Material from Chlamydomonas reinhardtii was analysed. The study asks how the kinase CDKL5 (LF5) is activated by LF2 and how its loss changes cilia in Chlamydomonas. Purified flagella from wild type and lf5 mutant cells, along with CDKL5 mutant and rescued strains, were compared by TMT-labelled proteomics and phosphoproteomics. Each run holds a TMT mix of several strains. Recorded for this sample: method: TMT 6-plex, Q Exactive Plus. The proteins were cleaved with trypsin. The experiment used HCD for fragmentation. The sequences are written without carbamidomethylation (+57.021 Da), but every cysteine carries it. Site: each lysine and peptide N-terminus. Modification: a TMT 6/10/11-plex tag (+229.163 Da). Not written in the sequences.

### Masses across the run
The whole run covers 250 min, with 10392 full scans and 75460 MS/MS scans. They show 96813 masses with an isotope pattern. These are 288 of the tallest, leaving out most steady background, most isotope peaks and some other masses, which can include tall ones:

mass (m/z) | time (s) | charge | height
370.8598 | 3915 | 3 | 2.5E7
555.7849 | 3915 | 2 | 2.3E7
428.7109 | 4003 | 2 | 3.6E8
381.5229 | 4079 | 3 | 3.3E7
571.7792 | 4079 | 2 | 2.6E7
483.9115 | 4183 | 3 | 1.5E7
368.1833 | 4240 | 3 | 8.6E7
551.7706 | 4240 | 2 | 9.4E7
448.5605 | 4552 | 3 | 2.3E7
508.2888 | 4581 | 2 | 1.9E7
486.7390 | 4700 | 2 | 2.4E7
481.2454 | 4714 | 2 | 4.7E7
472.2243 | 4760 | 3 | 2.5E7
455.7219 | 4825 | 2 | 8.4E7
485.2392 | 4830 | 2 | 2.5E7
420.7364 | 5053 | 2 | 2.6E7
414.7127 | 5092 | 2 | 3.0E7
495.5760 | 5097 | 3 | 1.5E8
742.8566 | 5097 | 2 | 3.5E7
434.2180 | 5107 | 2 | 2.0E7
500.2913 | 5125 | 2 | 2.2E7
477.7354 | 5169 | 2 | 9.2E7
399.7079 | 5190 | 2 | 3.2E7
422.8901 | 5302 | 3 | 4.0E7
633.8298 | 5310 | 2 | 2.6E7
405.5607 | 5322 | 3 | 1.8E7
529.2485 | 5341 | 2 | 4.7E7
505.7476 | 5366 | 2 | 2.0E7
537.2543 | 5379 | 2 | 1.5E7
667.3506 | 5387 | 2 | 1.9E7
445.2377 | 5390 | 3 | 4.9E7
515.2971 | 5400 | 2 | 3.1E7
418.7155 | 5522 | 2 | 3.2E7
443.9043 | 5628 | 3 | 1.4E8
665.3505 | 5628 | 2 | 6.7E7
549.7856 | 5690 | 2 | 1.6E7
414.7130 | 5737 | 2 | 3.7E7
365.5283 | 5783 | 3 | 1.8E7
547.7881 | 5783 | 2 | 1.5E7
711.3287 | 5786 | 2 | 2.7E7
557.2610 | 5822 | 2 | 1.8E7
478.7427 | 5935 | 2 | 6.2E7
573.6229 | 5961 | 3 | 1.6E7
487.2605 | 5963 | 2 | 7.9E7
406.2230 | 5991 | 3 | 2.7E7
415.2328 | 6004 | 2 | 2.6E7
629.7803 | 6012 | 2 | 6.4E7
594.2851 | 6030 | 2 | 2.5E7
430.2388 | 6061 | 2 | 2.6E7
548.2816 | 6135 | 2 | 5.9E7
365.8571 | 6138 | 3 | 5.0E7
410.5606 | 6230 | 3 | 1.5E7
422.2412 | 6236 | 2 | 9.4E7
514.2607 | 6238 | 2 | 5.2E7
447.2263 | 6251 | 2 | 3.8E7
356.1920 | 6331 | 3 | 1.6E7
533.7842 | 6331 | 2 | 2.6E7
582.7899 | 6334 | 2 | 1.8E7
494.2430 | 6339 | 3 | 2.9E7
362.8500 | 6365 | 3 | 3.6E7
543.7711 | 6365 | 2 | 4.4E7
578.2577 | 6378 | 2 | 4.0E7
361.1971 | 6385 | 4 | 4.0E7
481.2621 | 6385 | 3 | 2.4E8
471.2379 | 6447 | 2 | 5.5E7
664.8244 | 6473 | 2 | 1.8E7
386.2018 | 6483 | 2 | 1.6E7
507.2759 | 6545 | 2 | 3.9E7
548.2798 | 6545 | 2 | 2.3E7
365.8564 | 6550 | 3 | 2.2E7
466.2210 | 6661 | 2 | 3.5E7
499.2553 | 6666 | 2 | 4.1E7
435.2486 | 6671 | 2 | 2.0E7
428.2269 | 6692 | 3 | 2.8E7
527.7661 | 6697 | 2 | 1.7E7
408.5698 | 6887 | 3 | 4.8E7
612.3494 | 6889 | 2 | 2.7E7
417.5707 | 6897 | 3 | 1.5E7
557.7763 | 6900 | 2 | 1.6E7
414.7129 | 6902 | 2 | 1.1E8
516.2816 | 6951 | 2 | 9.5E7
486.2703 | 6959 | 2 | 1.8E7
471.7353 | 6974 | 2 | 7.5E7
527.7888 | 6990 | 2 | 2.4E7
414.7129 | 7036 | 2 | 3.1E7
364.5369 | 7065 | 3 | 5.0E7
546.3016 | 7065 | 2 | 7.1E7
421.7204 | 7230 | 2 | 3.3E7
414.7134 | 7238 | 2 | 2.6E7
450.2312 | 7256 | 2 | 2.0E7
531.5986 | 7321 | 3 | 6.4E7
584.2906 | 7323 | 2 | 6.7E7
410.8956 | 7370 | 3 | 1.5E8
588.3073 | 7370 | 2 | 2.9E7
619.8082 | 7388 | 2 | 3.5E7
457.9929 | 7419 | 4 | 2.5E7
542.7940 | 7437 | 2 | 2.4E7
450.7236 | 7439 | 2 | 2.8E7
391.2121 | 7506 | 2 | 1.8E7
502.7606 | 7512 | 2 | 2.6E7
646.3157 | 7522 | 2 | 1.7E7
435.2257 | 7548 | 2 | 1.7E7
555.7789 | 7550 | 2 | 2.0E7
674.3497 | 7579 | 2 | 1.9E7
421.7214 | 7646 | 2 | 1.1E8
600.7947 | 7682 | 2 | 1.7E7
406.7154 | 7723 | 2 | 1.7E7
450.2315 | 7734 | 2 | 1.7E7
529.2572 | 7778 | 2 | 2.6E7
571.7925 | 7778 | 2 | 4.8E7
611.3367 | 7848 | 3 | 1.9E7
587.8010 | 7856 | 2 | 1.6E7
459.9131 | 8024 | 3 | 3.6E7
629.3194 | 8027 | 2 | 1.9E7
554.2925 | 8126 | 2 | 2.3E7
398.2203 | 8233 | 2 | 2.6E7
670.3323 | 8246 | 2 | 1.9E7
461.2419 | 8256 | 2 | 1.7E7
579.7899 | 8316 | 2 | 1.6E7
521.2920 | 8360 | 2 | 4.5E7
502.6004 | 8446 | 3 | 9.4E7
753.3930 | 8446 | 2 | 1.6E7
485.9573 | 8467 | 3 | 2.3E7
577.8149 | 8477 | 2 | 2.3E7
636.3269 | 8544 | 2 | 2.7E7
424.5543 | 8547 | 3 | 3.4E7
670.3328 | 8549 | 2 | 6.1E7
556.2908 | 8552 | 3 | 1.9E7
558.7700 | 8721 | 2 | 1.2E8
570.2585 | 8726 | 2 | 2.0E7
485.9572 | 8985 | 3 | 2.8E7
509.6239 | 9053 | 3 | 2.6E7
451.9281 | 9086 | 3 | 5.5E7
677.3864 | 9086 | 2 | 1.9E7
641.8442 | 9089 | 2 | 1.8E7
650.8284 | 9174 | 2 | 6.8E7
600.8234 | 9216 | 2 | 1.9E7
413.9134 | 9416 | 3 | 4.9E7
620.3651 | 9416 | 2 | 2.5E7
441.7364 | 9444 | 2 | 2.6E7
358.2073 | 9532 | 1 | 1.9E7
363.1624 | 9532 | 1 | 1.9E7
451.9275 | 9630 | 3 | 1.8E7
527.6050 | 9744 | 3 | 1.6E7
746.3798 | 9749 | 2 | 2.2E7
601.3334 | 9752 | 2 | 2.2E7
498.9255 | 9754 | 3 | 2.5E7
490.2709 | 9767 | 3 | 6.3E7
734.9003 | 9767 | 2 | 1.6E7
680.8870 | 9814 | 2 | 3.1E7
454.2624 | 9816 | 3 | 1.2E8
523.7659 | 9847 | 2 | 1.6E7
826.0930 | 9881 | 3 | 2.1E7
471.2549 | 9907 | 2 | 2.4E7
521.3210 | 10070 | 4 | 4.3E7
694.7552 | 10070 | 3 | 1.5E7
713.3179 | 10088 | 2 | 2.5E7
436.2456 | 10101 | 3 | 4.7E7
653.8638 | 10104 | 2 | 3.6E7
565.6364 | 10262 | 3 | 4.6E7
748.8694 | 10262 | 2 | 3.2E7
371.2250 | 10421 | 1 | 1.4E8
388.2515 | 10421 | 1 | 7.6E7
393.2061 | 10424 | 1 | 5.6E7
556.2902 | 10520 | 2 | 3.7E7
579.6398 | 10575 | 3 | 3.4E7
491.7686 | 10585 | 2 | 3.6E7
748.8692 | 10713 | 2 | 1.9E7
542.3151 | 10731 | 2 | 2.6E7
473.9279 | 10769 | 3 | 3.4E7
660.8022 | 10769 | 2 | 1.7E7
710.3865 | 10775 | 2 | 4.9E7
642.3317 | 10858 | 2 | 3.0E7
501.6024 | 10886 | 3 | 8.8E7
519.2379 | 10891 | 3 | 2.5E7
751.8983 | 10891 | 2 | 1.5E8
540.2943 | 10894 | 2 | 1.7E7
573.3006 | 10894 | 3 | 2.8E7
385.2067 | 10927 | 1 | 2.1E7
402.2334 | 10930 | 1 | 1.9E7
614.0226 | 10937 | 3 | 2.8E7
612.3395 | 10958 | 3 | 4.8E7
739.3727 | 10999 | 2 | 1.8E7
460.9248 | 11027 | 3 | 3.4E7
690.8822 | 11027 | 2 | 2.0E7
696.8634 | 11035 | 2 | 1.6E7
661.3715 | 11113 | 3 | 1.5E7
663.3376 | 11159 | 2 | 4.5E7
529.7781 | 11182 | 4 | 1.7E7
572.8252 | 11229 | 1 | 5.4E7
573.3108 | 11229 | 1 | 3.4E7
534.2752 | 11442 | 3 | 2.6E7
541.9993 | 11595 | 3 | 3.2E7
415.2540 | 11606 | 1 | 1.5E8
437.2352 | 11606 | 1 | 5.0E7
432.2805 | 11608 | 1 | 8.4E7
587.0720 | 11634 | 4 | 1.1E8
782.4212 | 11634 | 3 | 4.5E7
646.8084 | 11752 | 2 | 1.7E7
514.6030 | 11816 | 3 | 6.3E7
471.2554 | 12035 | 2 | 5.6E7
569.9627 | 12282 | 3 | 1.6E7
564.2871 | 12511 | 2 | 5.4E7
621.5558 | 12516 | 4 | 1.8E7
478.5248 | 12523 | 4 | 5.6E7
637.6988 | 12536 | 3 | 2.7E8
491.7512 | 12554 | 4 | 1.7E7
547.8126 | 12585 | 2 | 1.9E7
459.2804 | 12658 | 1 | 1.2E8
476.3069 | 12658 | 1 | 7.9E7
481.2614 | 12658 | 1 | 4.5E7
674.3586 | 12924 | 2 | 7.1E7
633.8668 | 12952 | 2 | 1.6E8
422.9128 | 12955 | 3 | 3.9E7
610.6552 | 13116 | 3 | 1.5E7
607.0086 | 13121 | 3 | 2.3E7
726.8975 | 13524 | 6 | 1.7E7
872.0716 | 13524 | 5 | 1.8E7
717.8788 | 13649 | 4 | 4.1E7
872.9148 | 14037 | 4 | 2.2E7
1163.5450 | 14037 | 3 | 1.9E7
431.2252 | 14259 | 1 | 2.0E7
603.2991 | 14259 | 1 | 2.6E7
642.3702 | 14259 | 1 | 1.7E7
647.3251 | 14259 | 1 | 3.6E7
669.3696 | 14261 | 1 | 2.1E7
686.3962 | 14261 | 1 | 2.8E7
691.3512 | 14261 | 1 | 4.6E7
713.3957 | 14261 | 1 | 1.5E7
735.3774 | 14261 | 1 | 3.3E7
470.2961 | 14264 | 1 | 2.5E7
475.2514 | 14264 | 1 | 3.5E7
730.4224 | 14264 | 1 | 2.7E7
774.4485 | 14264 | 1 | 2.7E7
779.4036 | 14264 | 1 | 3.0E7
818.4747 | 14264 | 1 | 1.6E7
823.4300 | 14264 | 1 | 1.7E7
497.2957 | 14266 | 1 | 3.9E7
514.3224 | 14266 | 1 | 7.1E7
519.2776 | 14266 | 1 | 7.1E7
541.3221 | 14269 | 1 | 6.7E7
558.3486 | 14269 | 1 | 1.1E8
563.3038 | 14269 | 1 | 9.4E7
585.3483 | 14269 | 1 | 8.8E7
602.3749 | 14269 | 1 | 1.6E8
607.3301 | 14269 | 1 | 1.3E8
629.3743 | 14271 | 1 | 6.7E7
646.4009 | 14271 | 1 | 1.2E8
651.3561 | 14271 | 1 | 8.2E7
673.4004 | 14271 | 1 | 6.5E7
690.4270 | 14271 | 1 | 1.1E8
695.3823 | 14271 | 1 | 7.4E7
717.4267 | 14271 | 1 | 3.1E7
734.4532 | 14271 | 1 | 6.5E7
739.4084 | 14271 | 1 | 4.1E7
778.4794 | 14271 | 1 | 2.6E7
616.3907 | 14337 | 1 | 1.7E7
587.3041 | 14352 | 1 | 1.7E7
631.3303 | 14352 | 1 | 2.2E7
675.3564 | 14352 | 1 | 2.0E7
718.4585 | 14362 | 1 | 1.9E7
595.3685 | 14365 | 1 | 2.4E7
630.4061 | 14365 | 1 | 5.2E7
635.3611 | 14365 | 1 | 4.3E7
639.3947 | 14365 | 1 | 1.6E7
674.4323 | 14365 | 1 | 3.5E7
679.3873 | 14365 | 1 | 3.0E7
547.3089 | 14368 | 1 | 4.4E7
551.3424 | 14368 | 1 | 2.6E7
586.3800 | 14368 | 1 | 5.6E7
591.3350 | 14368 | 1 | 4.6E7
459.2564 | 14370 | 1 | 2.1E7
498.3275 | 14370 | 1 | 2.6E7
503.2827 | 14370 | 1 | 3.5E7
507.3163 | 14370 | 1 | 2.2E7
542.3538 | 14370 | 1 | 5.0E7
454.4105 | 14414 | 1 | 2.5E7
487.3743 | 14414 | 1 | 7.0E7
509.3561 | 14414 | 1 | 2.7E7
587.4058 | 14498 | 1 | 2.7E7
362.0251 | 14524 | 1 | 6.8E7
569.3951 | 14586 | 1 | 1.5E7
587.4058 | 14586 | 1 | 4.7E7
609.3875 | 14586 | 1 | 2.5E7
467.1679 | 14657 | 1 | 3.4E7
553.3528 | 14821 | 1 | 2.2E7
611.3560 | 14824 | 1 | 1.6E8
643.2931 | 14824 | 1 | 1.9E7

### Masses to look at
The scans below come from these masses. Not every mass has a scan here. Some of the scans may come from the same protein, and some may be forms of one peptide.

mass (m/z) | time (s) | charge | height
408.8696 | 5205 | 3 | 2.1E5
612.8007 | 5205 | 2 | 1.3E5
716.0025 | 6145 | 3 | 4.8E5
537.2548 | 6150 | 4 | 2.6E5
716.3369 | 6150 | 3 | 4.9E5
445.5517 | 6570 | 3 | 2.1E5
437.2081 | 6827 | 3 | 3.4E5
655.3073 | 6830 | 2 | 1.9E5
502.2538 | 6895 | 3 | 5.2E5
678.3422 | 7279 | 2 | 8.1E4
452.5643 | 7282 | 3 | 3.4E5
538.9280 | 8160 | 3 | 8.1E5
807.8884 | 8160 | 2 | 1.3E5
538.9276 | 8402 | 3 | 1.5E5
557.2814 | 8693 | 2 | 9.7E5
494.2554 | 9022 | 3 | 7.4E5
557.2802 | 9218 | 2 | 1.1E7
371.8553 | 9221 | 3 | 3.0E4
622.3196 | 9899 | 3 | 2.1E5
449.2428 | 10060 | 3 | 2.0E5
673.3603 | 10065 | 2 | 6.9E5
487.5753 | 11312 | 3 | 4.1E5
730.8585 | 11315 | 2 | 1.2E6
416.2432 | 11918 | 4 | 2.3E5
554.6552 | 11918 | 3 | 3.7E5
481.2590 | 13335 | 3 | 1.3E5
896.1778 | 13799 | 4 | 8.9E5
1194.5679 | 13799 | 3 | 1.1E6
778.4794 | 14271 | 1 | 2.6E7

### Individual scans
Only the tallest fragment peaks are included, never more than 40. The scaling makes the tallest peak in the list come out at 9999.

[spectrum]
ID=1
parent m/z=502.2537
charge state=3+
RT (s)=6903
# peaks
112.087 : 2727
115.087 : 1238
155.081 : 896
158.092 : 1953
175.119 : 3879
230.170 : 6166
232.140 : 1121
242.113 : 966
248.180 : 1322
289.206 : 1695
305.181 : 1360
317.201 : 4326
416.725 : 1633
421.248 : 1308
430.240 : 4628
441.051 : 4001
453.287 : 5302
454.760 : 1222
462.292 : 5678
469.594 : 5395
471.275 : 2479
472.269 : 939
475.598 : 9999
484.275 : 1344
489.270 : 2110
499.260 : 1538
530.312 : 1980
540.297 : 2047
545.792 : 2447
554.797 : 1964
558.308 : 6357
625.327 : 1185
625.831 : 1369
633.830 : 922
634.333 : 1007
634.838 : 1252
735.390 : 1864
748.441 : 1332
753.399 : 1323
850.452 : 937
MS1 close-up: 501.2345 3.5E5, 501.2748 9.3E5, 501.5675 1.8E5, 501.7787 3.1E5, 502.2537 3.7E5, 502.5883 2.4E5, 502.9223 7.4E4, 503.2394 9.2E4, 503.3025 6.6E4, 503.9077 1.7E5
Interpreted peaks:
175.119 → y1
232.140 → y2
430.240 → y4
317.201 → b1
471.275 → b3
558.308 → b4
454.760 → b7²⁺
158.092 → y1-NH3
499.260 → y5-H3PO4
545.792 → y11-H3PO4²⁺
540.297 → b4-H2O
489.270 → b8-H3PO4²⁺
289.206 → a1
530.312 → a4
469.594 → prec-H3PO4³⁺
155.081 → int PG
242.113 → int PGS
112.087 → Imm-R-NH3
230.170 → intact tag
Proposed sequence: SPGSPPRS[+79.9663]PTGR - 95%

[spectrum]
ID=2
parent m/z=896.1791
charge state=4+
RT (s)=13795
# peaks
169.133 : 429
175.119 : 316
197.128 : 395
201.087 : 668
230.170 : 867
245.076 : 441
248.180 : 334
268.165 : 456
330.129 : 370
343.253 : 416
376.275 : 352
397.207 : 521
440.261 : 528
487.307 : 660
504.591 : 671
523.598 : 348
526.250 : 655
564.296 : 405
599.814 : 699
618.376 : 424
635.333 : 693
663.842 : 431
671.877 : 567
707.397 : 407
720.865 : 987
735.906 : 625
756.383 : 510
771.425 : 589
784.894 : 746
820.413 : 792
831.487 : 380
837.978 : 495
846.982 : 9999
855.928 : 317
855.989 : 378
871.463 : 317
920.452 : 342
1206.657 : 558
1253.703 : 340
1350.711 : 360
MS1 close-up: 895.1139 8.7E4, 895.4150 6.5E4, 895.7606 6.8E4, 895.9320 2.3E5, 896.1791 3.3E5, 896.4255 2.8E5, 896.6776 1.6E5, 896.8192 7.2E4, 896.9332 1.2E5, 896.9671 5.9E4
Interpreted peaks:
564.296 → b7²⁺
599.814 → b8²⁺
635.333 → b9²⁺
663.842 → b10²⁺
720.865 → b11²⁺
756.383 → b12²⁺
784.894 → b13²⁺
820.413 → b14²⁺
855.928 → b15²⁺
920.452 → b16²⁺
671.877 → b11-H3PO4²⁺
707.397 → b12-H3PO4²⁺
735.906 → b13-H3PO4²⁺
771.425 → b14-H3PO4²⁺
871.463 → b16-H3PO4²⁺
268.165 → int APV
330.129 → int AEE
397.207 → int PVAE
526.250 → int PVAEE
230.170 → intact tag
Proposed sequence: KGSTS[+79.9663]GAAAGNAGAAEGGGGDAEEAAAPVAEEVAAA via the M+1 peak - 35%; else KGS[+79.9663]TSGAAAGNAGAAEGGGGDAEEAAAPVAEEVAAA via the M+1 peak - 30%; else KGST[+79.9663]SGAAAGNAGAAEGGGGDAEEAAAPVAEEVAAA via the M+1 peak - 20%
The site of the modification is ambiguous.

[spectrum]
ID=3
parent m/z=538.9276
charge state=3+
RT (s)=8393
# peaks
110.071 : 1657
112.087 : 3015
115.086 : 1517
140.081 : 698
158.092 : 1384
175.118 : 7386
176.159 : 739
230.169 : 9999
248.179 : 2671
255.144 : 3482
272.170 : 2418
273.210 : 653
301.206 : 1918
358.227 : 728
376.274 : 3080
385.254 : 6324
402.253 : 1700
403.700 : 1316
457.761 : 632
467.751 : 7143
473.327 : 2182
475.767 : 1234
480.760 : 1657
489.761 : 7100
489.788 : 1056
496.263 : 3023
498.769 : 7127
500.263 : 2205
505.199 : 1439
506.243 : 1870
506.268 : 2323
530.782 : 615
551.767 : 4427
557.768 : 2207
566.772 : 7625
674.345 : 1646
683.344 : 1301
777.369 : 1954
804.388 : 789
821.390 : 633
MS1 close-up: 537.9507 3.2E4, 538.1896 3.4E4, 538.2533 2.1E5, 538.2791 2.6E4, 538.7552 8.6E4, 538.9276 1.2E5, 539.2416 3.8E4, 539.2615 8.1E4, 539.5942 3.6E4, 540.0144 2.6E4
Interpreted peaks:
175.118 → y1
272.170 → y2
385.254 → y3
674.345 → y6
301.206 → b1
402.253 → b2
158.092 → y1-NH3
255.144 → y2-NH3
566.772 → b9-H3PO4²⁺
273.210 → a1
506.268 → prec-H3PO4³⁺
112.087 → Imm-R-NH3
230.169 → intact tag
Proposed sequence: ATSS[+79.9663]RESSDLPR - 50%; else ATS[+79.9663]SRESSDLPR - 40%
The site of the modification is ambiguous.

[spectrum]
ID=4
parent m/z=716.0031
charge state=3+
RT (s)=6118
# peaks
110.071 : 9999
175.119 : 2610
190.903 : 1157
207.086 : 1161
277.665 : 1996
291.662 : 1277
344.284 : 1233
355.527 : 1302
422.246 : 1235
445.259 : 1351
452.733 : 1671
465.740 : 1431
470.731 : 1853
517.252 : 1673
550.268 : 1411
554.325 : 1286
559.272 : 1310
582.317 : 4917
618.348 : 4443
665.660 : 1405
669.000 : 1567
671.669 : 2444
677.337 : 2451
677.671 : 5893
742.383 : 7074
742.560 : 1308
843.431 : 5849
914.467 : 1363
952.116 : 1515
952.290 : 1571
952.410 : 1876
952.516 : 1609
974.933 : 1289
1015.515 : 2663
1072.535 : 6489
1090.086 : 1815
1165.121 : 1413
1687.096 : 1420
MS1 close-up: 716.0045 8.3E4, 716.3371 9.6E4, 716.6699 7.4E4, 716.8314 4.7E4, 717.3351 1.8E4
Interpreted peaks:
175.119 → y1
742.383 → y7
843.431 → y8
914.467 → y9
1015.515 → y10
1072.535 → y11
445.259 → b3
582.317 → b4
291.662 → b4²⁺
517.252 → b9-H3PO4²⁺
554.325 → a4
110.071 → Imm-H
Proposed sequence: AGSHTS[+79.9663]SHGTATGPGEQVR - 35%; else AGSHTSS[+79.9663]HGTATGPGEQVR - 35%; else AGSHT[+79.9663]SSHGTATGPGEQVR - 15%
The site of the modification is ambiguous.

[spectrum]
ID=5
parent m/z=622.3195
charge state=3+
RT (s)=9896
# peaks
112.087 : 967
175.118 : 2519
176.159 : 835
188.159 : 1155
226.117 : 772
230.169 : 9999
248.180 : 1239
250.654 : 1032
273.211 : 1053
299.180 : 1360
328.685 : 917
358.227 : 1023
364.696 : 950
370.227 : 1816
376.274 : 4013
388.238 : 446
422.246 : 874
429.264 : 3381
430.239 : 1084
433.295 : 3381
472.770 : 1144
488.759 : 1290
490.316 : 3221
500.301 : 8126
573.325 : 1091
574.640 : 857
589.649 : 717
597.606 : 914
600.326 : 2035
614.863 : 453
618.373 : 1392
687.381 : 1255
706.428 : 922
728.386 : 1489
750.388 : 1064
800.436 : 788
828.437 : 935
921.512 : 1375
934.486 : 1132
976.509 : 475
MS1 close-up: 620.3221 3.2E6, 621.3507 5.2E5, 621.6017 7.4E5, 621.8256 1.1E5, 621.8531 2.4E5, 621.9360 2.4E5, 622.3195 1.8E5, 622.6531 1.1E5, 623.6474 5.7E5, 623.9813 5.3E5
Interpreted peaks:
175.118 → y1
328.685 → y5²⁺
358.227 → b1
429.264 → b2
500.301 → b3
976.509 → y9-H3PO4
488.759 → y9-H3PO4²⁺
112.087 → Imm-R-NH3
230.169 → intact tag
Proposed sequence: QAAPPPPPGS[+79.9663]PRPMR - 90%

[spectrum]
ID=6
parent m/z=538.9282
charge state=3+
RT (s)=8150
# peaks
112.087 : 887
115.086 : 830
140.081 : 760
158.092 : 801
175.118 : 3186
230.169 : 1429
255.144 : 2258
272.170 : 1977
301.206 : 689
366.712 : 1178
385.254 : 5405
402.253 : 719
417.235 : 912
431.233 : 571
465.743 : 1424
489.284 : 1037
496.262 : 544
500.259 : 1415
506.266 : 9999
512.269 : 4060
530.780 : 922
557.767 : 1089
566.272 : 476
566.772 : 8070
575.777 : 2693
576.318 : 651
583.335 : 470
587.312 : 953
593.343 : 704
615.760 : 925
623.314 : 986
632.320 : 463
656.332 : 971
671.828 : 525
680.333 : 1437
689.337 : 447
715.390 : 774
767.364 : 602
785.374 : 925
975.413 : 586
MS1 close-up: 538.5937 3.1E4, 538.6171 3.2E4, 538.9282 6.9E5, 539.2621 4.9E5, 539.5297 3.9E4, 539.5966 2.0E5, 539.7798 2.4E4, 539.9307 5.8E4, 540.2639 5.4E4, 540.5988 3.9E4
Interpreted peaks:
175.118 → y1
272.170 → y2
385.254 → y3
587.312 → y5
301.206 → b1
402.253 → b2
489.284 → b3
576.318 → b4
366.712 → b5²⁺
431.233 → b6²⁺
615.760 → b9²⁺
158.092 → y1-NH3
255.144 → y2-NH3
656.332 → y6-H3PO4
785.374 → y7-H3PO4
715.390 → b5-NH3
465.743 → b7-H3PO4²⁺
566.772 → b9-H3PO4²⁺
623.314 → b10-H3PO4²⁺
506.266 → prec-H3PO4³⁺
112.087 → Imm-R-NH3
230.169 → intact tag
Proposed sequence: ATSSRES[+79.9663]SDLPR - 99%

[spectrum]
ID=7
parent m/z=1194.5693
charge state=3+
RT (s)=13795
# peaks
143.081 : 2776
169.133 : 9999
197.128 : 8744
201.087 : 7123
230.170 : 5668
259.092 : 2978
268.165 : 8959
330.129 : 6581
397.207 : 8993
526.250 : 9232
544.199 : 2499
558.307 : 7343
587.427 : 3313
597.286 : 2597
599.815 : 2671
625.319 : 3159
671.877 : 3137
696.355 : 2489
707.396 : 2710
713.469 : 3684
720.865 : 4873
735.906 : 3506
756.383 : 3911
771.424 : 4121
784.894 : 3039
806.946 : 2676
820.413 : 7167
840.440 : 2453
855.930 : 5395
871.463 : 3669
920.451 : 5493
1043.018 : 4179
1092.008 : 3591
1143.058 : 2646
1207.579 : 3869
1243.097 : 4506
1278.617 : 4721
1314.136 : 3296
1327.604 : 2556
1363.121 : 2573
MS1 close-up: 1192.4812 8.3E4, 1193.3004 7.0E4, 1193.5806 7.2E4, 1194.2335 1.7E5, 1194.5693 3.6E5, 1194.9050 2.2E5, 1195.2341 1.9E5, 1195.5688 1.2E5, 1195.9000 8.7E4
Interpreted peaks:
587.427 → b1
599.815 → b8²⁺
720.865 → b11²⁺
756.383 → b12²⁺
784.894 → b13²⁺
820.413 → b14²⁺
855.930 → b15²⁺
920.451 → b16²⁺
1092.008 → b21²⁺
1327.604 → b26²⁺
1363.121 → b27²⁺
143.081 → y2-H2O
713.469 → b3-H3PO4
671.877 → b11-H3PO4²⁺
707.396 → b12-H3PO4²⁺
735.906 → b13-H3PO4²⁺
771.424 → b14-H3PO4²⁺
806.946 → b15-H3PO4²⁺
871.463 → b16-H3PO4²⁺
1043.018 → b21-H3PO4²⁺
1143.058 → b23-H3PO4²⁺
1207.579 → b24-H3PO4²⁺
1243.097 → b25-H3PO4²⁺
1278.617 → b26-H3PO4²⁺
1314.136 → b27-H3PO4²⁺
169.133 → int PV-CO
197.128 → int PV
201.087 → int AE
259.092 → int EE
268.165 → int APV
330.129 → int AEE
397.207 → int PVAE
526.250 → int PVAEE
625.319 → int PVAEEV
230.170 → intact tag
Proposed sequence: KGS[+79.9663]TSGAAAGNAGAAEGGGGDAEEAAAPVAEEVAAA via the M+1 peak - 60%; else KGSTS[+79.9663]GAAAGNAGAAEGGGGDAEEAAAPVAEEVAAA via the M+1 peak - 20%; else KGST[+79.9663]SGAAAGNAGAAEGGGGDAEEAAAPVAEEVAAA via the M+1 peak - 10%
The site of the modification is ambiguous.

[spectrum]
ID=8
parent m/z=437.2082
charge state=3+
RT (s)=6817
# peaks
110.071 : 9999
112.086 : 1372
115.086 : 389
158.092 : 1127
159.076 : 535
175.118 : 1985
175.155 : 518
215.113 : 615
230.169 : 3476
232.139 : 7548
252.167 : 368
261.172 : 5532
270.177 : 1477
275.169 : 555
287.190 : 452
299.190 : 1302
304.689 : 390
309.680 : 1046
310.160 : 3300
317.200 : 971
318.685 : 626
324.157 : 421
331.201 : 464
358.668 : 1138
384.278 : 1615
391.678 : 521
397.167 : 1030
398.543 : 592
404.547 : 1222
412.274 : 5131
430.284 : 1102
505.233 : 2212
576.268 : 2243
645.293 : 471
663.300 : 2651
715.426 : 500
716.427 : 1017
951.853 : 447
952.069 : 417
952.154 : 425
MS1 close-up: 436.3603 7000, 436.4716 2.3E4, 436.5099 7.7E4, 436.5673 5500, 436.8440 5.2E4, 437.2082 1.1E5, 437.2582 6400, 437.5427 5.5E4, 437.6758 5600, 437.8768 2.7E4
Interpreted peaks:
175.118 → y1
232.139 → y2
505.233 → y5
576.268 → y6
663.300 → y7
397.167 → b1
324.157 → b3²⁺
158.092 → y1-NH3
215.113 → y2-NH3
645.293 → y7-H2O
391.678 → y8-H2O²⁺
412.274 → b2-H3PO4
275.169 → b3-H3PO4²⁺
318.685 → b4-H3PO4²⁺
358.668 → b4-H2O²⁺
404.547 → prec-H3PO4³⁺
159.076 → int SA
110.071 → Imm-H
112.086 → Imm-R-NH3
230.169 → intact tag
Proposed sequence: S[+79.9663]LHSAGTDGR - 95%

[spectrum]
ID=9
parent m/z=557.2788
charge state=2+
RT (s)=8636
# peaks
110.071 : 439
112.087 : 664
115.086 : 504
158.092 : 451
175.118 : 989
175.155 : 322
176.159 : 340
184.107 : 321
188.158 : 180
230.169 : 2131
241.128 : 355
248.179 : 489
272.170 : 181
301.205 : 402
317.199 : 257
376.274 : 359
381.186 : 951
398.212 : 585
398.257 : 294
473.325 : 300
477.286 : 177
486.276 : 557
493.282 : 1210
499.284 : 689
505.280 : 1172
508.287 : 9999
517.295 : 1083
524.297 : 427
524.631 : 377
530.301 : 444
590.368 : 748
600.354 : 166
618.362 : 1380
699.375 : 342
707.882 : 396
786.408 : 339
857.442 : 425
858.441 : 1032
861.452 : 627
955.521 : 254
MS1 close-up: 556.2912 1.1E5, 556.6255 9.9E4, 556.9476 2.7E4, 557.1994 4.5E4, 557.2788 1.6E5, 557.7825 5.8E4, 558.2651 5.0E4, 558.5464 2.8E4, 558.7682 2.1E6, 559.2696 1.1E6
Interpreted peaks:
175.118 → y1
317.199 → b1
505.280 → b3
618.362 → b4
158.092 → y1-NH3
398.212 → y4-H3PO4
699.375 → y7-H3PO4
600.354 → b4-H2O
477.286 → a3
590.368 → a4
508.287 → prec-H3PO4²⁺
112.087 → Imm-R-NH3
230.169 → intact tag
Proposed sequence: STSIPGS[+79.9663]R - 95%

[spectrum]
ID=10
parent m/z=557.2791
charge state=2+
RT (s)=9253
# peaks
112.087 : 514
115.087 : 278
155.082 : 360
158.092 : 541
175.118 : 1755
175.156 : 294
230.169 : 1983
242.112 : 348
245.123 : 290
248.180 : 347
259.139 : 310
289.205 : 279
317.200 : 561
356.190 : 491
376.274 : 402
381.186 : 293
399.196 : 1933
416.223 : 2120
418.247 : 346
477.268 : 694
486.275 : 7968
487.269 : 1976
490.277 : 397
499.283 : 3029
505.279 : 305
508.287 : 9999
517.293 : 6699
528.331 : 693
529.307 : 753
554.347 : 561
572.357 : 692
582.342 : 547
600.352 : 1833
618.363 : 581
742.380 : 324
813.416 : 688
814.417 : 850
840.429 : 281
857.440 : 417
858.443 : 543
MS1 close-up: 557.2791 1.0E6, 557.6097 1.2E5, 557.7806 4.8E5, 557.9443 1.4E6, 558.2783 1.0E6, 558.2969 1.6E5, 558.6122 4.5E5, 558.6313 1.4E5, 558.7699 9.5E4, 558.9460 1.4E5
Interpreted peaks:
175.118 → y1
416.223 → y4
529.307 → y5
317.200 → b1
418.247 → b2
158.092 → y1-NH3
245.123 → y2-NH3
399.196 → y4-NH3
487.269 → b3-H3PO4
600.352 → b4-H3PO4
289.205 → a1
508.287 → prec-H3PO4²⁺
155.082 → int PG
242.112 → int PGS
112.087 → Imm-R-NH3
230.169 → intact tag
Proposed sequence: STS[+79.9663]IPGSR - 95%

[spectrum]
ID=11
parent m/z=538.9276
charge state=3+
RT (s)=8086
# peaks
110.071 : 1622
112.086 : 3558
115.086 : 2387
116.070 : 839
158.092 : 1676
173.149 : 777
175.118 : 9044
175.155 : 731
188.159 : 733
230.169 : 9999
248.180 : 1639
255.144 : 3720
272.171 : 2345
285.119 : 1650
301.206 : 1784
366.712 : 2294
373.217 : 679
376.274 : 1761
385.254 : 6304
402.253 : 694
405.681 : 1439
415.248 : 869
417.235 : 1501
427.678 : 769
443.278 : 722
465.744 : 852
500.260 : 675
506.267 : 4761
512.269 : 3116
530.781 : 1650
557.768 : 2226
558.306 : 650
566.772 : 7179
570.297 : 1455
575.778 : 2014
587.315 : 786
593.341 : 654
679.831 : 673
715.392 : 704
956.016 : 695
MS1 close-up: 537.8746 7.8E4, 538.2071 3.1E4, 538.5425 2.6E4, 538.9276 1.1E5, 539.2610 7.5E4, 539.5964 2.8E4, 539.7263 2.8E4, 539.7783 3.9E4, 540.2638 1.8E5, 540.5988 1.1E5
The same precursor as scan 6. The peaks in common include scan 6's b1, b2, b5²⁺, y1, y2, y3 and y5.
Interpreted peaks:
175.118 → y1
272.171 → y2
385.254 → y3
587.315 → y5
301.206 → b1
402.253 → b2
366.712 → b5²⁺
158.092 → y1-NH3
255.144 → y2-NH3
558.306 → b4-H2O
715.392 → b5-NH3
465.744 → b7-H3PO4²⁺
566.772 → b9-H3PO4²⁺
506.267 → prec-H3PO4³⁺
112.086 → Imm-R-NH3
230.169 → intact tag
Proposed sequence: ATSSRES[+79.9663]SDLPR - 95%

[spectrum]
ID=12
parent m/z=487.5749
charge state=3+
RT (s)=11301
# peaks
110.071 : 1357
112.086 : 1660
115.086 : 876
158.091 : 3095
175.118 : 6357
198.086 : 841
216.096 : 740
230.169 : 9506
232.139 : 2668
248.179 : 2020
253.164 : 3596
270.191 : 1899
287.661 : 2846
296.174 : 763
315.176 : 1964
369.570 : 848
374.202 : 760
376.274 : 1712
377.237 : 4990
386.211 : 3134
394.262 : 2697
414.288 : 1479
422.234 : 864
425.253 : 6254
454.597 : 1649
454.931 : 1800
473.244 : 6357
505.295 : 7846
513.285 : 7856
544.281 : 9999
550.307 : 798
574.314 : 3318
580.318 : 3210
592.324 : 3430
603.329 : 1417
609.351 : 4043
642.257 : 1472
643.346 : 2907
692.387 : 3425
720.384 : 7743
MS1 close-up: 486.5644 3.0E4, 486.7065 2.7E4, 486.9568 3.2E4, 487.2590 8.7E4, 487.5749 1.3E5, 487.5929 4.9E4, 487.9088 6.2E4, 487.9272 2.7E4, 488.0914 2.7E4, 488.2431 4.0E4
Interpreted peaks:
175.118 → y1
232.139 → y2
642.257 → y6
377.237 → b1
505.295 → b2
592.324 → b3
720.384 → b4
158.091 → y1-NH3
315.176 → y3-H3PO4
386.211 → y4-H3PO4
473.244 → y5-H3PO4
544.281 → y6-H3PO4
643.346 → y7-H3PO4
574.314 → b3-H2O
692.387 → a4
198.086 → int QS-H2O
216.096 → int QS
112.086 → Imm-R-NH3
230.169 → intact tag
Proposed sequence: FQSQVASAT[+79.9663]GR - 95%

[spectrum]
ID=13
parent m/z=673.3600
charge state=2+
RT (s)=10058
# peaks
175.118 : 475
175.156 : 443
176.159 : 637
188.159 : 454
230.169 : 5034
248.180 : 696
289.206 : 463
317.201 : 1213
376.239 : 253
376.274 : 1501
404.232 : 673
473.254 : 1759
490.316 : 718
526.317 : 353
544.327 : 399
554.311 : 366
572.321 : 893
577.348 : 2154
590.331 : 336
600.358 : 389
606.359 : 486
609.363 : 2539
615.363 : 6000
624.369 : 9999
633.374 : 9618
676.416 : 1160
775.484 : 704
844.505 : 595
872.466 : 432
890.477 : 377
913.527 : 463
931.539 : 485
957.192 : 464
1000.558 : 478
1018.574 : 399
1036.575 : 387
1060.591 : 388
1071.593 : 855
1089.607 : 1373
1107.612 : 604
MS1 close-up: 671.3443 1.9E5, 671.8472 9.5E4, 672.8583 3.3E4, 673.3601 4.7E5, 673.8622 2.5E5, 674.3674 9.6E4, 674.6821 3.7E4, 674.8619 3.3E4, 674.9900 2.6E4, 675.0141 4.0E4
Interpreted peaks:
376.274 → y1
490.316 → y2
577.348 → y3
676.416 → y4
775.484 → y5
317.201 → b1
404.232 → b2
844.505 → y6-H3PO4
931.539 → y7-H3PO4
473.254 → b3-H3PO4
572.321 → b4-H3PO4
872.466 → b7-H3PO4
289.206 → a1
376.239 → a2
624.369 → prec-H3PO4²⁺
230.169 → intact tag
Proposed sequence: SSS[+79.9663]VVSNK - 99%

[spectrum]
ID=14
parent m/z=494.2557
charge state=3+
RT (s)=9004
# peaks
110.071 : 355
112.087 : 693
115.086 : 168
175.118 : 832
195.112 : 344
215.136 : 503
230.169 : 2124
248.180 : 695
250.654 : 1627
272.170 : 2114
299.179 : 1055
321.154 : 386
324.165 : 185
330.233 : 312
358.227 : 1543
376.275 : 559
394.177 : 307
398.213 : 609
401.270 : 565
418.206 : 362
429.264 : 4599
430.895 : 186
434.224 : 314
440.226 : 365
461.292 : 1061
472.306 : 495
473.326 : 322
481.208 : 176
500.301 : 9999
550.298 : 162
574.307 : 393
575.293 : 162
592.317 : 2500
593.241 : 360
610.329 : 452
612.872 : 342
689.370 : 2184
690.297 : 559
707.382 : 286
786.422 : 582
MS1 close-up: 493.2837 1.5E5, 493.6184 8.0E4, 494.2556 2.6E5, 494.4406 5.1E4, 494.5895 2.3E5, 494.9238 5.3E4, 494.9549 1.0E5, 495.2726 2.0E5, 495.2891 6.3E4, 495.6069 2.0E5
Compared with scan 5, the neutral mass is about 384.19 Da lighter. Recurring here: that scan's b1, b2, b3 and y1.
Interpreted peaks:
175.118 → y1
272.170 → y2
593.241 → y5
690.297 → y6
394.177 → y7²⁺
358.227 → b1
429.264 → b2
500.301 → b3
398.213 → y4-H3PO4
592.317 → y6-H3PO4
689.370 → y7-H3PO4
786.422 → y8-H3PO4
330.233 → a1
401.270 → a2
472.306 → a3
195.112 → int PP
112.087 → Imm-R-NH3
230.169 → intact tag
Proposed sequence: QAAPPPPPGS[+79.9663]PR - 99%

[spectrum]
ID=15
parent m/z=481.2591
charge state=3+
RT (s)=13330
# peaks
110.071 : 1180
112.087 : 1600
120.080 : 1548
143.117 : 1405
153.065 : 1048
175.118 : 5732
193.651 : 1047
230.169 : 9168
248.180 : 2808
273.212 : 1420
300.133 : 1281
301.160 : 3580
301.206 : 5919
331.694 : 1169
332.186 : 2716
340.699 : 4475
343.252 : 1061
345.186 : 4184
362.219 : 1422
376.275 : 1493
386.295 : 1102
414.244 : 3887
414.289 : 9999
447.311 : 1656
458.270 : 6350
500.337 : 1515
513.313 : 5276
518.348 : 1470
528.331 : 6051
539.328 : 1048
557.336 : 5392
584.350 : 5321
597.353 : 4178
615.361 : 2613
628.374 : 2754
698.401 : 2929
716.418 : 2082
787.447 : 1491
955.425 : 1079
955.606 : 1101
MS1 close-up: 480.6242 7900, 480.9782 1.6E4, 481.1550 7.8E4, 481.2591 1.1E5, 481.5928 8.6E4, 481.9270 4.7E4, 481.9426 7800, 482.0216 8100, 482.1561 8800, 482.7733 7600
Interpreted peaks:
175.118 → y1
301.206 → b1
414.289 → b2
528.331 → b3
615.361 → b4
787.447 → b6
345.186 → y3-H3PO4
458.270 → y4-H3PO4
557.336 → y5-H3PO4
628.374 → y6-H3PO4
597.353 → b4-H2O
698.401 → b5-H2O
273.212 → a1
386.295 → a2
500.337 → a3
112.087 → Imm-R-NH3
230.169 → intact tag
Proposed sequence: AINSTAVLTS[+79.9663]R - 80%; else AINSTAVLT[+79.9663]SR - 15%
The site of the modification is ambiguous.

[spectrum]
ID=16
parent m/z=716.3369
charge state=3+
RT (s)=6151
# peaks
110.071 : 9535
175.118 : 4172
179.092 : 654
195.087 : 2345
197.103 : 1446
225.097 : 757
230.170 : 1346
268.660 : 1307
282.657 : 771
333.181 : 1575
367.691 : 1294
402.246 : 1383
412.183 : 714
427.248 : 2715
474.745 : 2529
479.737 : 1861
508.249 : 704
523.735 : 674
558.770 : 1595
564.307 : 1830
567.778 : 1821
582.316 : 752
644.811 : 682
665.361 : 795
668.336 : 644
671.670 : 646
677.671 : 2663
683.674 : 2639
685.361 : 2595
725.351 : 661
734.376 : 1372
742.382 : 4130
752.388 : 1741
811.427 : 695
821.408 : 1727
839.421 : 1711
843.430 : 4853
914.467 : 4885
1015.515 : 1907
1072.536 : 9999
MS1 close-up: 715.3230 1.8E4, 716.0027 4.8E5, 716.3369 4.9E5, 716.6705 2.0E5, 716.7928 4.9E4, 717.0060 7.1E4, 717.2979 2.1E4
Interpreted peaks:
175.118 → y1
402.246 → y3
685.361 → y6
742.382 → y7
843.430 → y8
914.467 → y9
1015.515 → y10
1072.536 → y11
668.336 → y6-NH3
725.351 → y7-NH3
427.248 → b3-H3PO4
564.307 → b4-H3PO4
282.657 → b4-H3PO4²⁺
665.361 → b5-H3PO4
333.181 → b5-H3PO4²⁺
752.388 → b6-H3PO4
839.421 → b7-H3PO4
567.778 → b10-H3PO4²⁺
195.087 → int HG
197.103 → int SH-CO
225.097 → int SH
412.183 → int PGEQ
110.071 → Imm-H
230.170 → intact tag
Proposed sequence: AGS[+79.9663]HTSSHGTATGPGEQVR via the M+1 peak - 80%; else AGSHT[+79.9663]SSHGTATGPGEQVR via the M+1 peak - 15%
The site of the modification is ambiguous.

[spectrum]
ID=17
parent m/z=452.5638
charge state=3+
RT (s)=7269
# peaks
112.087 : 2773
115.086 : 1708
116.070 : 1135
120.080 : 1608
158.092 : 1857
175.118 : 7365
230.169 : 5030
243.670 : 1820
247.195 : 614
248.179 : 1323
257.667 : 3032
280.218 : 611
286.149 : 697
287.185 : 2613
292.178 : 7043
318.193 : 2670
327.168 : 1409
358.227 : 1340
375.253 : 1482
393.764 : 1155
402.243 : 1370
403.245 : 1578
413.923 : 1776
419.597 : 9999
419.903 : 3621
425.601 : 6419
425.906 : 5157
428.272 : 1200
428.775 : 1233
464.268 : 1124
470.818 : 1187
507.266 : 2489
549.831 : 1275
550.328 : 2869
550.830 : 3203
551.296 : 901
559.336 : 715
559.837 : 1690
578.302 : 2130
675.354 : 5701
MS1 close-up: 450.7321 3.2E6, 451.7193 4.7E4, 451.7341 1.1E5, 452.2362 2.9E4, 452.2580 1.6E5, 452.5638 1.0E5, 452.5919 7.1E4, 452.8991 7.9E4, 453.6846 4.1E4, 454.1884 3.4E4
Interpreted peaks:
175.118 → y1
507.266 → y4
578.302 → y5
675.354 → y6
358.227 → b1
257.667 → b2²⁺
158.092 → y1-NH3
286.149 → y2-NH3
292.178 → b3-H3PO4²⁺
419.903 → prec-H3PO4³⁺
112.087 → Imm-R-NH3
120.080 → Imm-F
230.169 → intact tag
Proposed sequence: QRS[+79.9663]PAGFQR - 99%

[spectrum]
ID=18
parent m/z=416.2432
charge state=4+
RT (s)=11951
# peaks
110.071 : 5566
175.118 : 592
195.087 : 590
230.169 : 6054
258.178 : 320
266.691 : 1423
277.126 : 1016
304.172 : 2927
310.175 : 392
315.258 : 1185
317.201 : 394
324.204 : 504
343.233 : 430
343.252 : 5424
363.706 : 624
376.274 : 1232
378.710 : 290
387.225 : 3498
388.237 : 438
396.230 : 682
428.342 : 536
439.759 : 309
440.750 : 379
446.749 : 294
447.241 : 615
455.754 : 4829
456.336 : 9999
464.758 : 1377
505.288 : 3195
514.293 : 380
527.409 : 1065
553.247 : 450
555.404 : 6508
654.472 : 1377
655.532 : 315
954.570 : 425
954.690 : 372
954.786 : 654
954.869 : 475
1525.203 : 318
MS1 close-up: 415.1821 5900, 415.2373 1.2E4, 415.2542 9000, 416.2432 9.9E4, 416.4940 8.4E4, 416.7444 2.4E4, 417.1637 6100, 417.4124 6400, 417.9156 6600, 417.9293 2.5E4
Interpreted peaks:
376.274 → y1
266.691 → y2²⁺
324.204 → y3²⁺
343.252 → b1
456.336 → b2
555.404 → b3
654.472 → b4
258.178 → y2-NH3²⁺
387.225 → y5-H3PO4²⁺
455.754 → y6-H3PO4²⁺
505.288 → y7-H3PO4²⁺
315.258 → a1
428.342 → a2
527.409 → a3
195.087 → int HG
110.071 → Imm-H
230.169 → intact tag
Proposed sequence: LLVVHGS[+79.9663]DRK - 99%

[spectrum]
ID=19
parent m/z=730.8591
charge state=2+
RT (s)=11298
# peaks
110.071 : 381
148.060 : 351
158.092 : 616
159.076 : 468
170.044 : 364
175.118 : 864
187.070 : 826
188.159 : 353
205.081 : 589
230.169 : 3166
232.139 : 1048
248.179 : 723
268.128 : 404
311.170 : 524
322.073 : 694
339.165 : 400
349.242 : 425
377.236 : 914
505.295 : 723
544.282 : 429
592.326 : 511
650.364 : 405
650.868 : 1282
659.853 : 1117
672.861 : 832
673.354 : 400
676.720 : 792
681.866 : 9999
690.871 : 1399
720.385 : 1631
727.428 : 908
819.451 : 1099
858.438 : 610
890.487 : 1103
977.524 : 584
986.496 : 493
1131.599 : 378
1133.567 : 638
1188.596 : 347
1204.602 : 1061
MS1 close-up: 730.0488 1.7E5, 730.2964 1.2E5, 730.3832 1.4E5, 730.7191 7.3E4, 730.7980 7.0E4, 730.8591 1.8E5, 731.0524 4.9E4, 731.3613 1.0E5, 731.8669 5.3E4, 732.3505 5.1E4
Same neutral mass as scan 12, at another charge and at about the same time. Shared peaks include scan 12's b1, b2, b3, b4, y1 and y2.
Interpreted peaks:
175.118 → y1
232.139 → y2
377.236 → b1
505.295 → b2
592.326 → b3
720.385 → b4
819.451 → b5
890.487 → b6
977.524 → b7
158.092 → y1-NH3
544.282 → y6-H3PO4
858.438 → y9-H3PO4
986.496 → y10-H3PO4
1131.599 → b9-H3PO4
349.242 → a1
681.866 → prec-H3PO4²⁺
159.076 → int AS
230.169 → intact tag
Proposed sequence: FQSQVASAT[+79.9663]GR - 60%; else FQSQVAS[+79.9663]ATGR - 40%
The site of the modification is ambiguous.

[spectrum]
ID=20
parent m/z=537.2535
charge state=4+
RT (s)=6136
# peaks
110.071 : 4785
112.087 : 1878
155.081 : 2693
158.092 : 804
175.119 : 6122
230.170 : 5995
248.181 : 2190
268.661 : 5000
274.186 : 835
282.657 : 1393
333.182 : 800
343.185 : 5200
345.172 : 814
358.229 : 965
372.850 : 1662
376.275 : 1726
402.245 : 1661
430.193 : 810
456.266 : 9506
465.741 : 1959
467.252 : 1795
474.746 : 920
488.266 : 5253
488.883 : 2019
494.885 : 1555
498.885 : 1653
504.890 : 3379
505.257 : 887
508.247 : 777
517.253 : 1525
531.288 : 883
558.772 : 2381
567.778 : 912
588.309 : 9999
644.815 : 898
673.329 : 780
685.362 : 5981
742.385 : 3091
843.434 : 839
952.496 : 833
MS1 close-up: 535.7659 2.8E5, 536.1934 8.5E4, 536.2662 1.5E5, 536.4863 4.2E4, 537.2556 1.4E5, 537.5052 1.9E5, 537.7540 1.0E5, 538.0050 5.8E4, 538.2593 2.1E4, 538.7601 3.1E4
Interpreted peaks:
175.119 → y1
274.186 → y2
402.245 → y3
531.288 → y4
588.309 → y5
685.362 → y6
343.185 → y6²⁺
742.385 → y7
843.434 → y8
358.229 → b2
158.092 → y1-NH3
282.657 → b4-H3PO4²⁺
333.182 → b5-H3PO4²⁺
517.253 → b9-H3PO4²⁺
567.778 → b10-H3PO4²⁺
155.081 → int GP
110.071 → Imm-H
112.087 → Imm-R-NH3
230.170 → intact tag
Proposed sequence: AGS[+79.9663]HTSSHGTATGPGEQVR - 80%; else AGSHT[+79.9663]SSHGTATGPGEQVR - 15%
The site of the modification is ambiguous.

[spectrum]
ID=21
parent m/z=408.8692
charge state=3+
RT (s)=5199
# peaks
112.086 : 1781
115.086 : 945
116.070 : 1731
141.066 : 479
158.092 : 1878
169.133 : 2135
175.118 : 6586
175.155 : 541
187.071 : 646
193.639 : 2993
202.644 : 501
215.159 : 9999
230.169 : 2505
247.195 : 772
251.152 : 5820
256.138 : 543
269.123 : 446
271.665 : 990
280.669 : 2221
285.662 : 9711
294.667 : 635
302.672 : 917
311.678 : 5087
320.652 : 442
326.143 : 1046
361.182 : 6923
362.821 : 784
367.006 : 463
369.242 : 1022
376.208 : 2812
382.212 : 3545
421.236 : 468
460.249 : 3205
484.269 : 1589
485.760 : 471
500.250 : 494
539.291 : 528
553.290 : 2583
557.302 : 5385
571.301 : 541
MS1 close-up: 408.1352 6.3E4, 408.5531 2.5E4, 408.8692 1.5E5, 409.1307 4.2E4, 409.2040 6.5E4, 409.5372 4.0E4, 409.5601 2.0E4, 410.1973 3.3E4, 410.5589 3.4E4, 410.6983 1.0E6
Interpreted peaks:
175.118 → y1
361.182 → y3
460.249 → y4
557.302 → y5
193.639 → b1²⁺
251.152 → b2²⁺
158.092 → y1-NH3
539.291 → y5-H2O
484.269 → b2-NH3
285.662 → b3-H3PO4²⁺
376.208 → prec-H3PO4³⁺
187.071 → int GE
112.086 → Imm-R-NH3
230.169 → intact tag
Proposed sequence: RDS[+79.9663]PVGER - 95%

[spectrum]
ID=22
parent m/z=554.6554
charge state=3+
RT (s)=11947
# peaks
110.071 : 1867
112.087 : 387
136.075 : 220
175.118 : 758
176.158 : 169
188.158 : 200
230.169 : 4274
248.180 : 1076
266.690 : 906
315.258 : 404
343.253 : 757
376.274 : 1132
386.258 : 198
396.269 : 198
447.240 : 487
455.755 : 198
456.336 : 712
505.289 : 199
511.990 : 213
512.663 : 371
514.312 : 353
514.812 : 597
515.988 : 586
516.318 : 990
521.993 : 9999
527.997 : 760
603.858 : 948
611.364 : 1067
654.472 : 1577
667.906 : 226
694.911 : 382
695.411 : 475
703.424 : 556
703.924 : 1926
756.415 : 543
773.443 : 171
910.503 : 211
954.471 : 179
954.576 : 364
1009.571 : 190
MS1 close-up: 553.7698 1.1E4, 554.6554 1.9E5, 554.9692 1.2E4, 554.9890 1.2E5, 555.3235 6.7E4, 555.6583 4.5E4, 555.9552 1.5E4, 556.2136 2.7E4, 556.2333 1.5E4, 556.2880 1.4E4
Same neutral mass as scan 18, in a different charge state and at about the same time. Shared peaks include that scan's b1, b2, b4, y1 and y2²⁺.
Interpreted peaks:
376.274 → y1
266.690 → y2²⁺
343.253 → b1
456.336 → b2
654.472 → b4
396.269 → b5²⁺
773.443 → y5-H3PO4
910.503 → y6-H3PO4
455.755 → y6-H3PO4²⁺
1009.571 → y7-H3PO4
505.289 → y7-H3PO4²⁺
611.364 → y9-H3PO4²⁺
315.258 → a1
521.993 → prec-H3PO4³⁺
110.071 → Imm-H
112.087 → Imm-R-NH3
230.169 → intact tag
Proposed sequence: LLVVHGS[+79.9663]DRK - 99%

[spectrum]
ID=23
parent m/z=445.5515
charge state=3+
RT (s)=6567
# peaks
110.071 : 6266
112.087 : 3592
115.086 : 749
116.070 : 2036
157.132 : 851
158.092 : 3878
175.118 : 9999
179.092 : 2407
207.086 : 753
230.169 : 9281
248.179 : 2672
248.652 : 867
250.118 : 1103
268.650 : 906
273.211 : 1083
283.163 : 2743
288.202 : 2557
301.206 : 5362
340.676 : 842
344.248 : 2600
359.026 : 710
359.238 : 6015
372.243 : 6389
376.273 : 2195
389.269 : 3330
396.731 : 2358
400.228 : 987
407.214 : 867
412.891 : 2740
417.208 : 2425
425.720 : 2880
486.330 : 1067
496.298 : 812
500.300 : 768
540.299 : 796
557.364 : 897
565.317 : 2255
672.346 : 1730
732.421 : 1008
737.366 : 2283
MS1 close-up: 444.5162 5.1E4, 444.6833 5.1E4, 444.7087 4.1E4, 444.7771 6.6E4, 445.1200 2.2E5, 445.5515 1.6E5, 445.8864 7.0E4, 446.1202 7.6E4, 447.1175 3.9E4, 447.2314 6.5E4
Interpreted peaks:
175.118 → y1
288.202 → y2
359.238 → y3
496.298 → y4
248.652 → y4²⁺
301.206 → b1
372.243 → b2
500.300 → b3
672.346 → b5
158.092 → y1-NH3
565.317 → y5-H3PO4
283.163 → y5-H3PO4²⁺
340.676 → y6-H3PO4²⁺
737.366 → y7-H3PO4
540.299 → b4-NH3
273.211 → a1
344.248 → a2
412.891 → prec-H3PO4³⁺
110.071 → Imm-H
112.087 → Imm-R-NH3
230.169 → intact tag
Proposed sequence: AAQGDS[+79.9663]HALR - 99%

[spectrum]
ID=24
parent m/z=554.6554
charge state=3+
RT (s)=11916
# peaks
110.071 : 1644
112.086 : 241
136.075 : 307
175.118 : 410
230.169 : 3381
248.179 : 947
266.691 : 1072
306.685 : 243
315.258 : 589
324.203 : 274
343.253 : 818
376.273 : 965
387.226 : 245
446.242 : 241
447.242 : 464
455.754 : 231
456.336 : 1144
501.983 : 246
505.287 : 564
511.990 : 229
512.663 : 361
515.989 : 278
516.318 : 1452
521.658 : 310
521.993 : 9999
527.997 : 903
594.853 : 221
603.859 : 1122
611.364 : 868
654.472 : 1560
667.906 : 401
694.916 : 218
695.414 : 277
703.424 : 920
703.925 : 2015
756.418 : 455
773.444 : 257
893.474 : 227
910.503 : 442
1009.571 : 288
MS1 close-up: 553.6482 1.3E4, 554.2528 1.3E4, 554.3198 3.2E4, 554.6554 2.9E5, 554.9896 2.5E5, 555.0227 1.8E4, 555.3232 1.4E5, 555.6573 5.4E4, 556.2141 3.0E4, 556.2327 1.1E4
Same precursor as scan 22. Shared peaks include that scan's b1, b2, b4, y1 and y2²⁺.
Interpreted peaks:
376.273 → y1
266.691 → y2²⁺
324.203 → y3²⁺
343.253 → b1
456.336 → b2
654.472 → b4
773.444 → y5-H3PO4
387.226 → y5-H3PO4²⁺
910.503 → y6-H3PO4
455.754 → y6-H3PO4²⁺
1009.571 → y7-H3PO4
505.287 → y7-H3PO4²⁺
611.364 → y9-H3PO4²⁺
594.853 → b9-H3PO4²⁺
315.258 → a1
521.993 → prec-H3PO4³⁺
110.071 → Imm-H
112.086 → Imm-R-NH3
230.169 → intact tag
Proposed sequence: LLVVHGS[+79.9663]DRK - 99%

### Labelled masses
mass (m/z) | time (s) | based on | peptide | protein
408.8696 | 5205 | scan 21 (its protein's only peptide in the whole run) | RDS[+79.9663]PVGER | Uncharacterized protein (A8JDG6) (rests on one peptide)
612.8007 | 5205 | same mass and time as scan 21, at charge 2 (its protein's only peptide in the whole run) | RDS[+79.9663]PVGER | Uncharacterized protein (A8JDG6) (rests on one peptide)
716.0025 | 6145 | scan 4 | AGSHTS[+79.9663]SHGTATGPGEQVR (site uncertain) | Uncharacterized protein (A0A2K3CVH4)
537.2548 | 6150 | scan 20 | AGS[+79.9663]HTSSHGTATGPGEQVR (site uncertain) | Uncharacterized protein (A0A2K3CVH4)
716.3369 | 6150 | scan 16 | AGS[+79.9663]HTSSHGTATGPGEQVR via the M+1 peak (site uncertain) | Uncharacterized protein (A0A2K3CVH4)
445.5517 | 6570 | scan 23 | AAQGDS[+79.9663]HALR | Uncharacterized protein (A0A2K3DWV8)
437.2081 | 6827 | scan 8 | S[+79.9663]LHSAGTDGR | Uncharacterized protein (A0A2K3CVH4)
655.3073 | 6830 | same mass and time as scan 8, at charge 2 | S[+79.9663]LHSAGTDGR | Uncharacterized protein (A0A2K3CVH4)
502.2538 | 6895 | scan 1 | SPGSPPRS[+79.9663]PTGR | Uncharacterized protein (A0A2K3CVH4)
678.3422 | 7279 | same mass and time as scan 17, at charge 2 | QRS[+79.9663]PAGFQR | Uncharacterized protein (A0A2K3CVH4)
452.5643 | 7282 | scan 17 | QRS[+79.9663]PAGFQR | Uncharacterized protein (A0A2K3CVH4)
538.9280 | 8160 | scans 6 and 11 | ATSSRES[+79.9663]SDLPR | Uncharacterized protein (A0A2K3CVH4)
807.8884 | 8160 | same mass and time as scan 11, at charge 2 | ATSSRES[+79.9663]SDLPR | Uncharacterized protein (A0A2K3CVH4)
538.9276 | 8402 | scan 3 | ATSS[+79.9663]RESSDLPR (site uncertain) | Uncharacterized protein (A0A2K3CVH4)
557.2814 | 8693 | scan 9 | STSIPGS[+79.9663]R | Uncharacterized protein (A0A2K3CVH4)
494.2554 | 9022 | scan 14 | QAAPPPPPGS[+79.9663]PR | Uncharacterized protein (A0A2K3DWV8)
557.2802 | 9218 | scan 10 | STS[+79.9663]IPGSR | Uncharacterized protein (A0A2K3CVH4)
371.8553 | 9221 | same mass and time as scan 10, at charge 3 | STS[+79.9663]IPGSR | Uncharacterized protein (A0A2K3CVH4)
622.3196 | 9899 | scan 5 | QAAPPPPPGS[+79.9663]PRPMR | Uncharacterized protein (A0A2K3DWV8)
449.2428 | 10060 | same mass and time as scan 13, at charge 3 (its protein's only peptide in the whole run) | SSS[+79.9663]VVSNK | Uncharacterized protein (A8ITH3) (rests on one peptide)
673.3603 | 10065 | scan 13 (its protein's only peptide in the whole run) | SSS[+79.9663]VVSNK | Uncharacterized protein (A8ITH3) (rests on one peptide)
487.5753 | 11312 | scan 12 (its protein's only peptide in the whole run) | FQSQVASAT[+79.9663]GR | Uncharacterized protein (A8HSW0) (rests on one peptide)
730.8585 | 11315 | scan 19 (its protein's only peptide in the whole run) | FQSQVASAT[+79.9663]GR (site uncertain) | Uncharacterized protein (A8HSW0) (rests on one peptide)
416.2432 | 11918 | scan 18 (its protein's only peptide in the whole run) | LLVVHGS[+79.9663]DRK | Nephrocystin 3-like N-terminal domain-containing protein (A0A2K3DSS7) (rests on one peptide)
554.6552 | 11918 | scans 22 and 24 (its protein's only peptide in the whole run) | LLVVHGS[+79.9663]DRK | Nephrocystin 3-like N-terminal domain-containing protein (A0A2K3DSS7) (rests on one peptide)
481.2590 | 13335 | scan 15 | AINSTAVLTS[+79.9663]R (site uncertain) | Uncharacterized protein (A0A2K3CVH4)
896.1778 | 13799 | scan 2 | KGSTS[+79.9663]GAAAGNAGAAEGGGGDAEEAAAPVAEEVAAA via the M+1 peak (site uncertain) | Uncharacterized protein (A0A2K3CVH4)
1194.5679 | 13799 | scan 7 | KGS[+79.9663]TSGAAAGNAGAAEGGGGDAEEAAAPVAEEVAAA via the M+1 peak (site uncertain) | Uncharacterized protein (A0A2K3CVH4)
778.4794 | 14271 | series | likely a PEG-type polymer or detergent, one of a series 44.026 Da apart in neutral mass | -

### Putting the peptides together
- Scans 1, 2, 3, 4, 6, 7, 8, 9, 10, 11, 15, 16, 17 and 20: 8 peptides of Uncharacterized protein (CHLRE_16g674600v5, A0A2K3CVH4). These scans cover residues 11-28, 36-47, 319-327, 348-359, 455-484 and 617-652 of its 652 residues.
- Scans 5, 14 and 23: 3 peptides of Uncharacterized protein (CHLRE_03g168000v5, A0A2K3DWV8). These scans cover residues 73-82 and 378-392 of its 956 residues.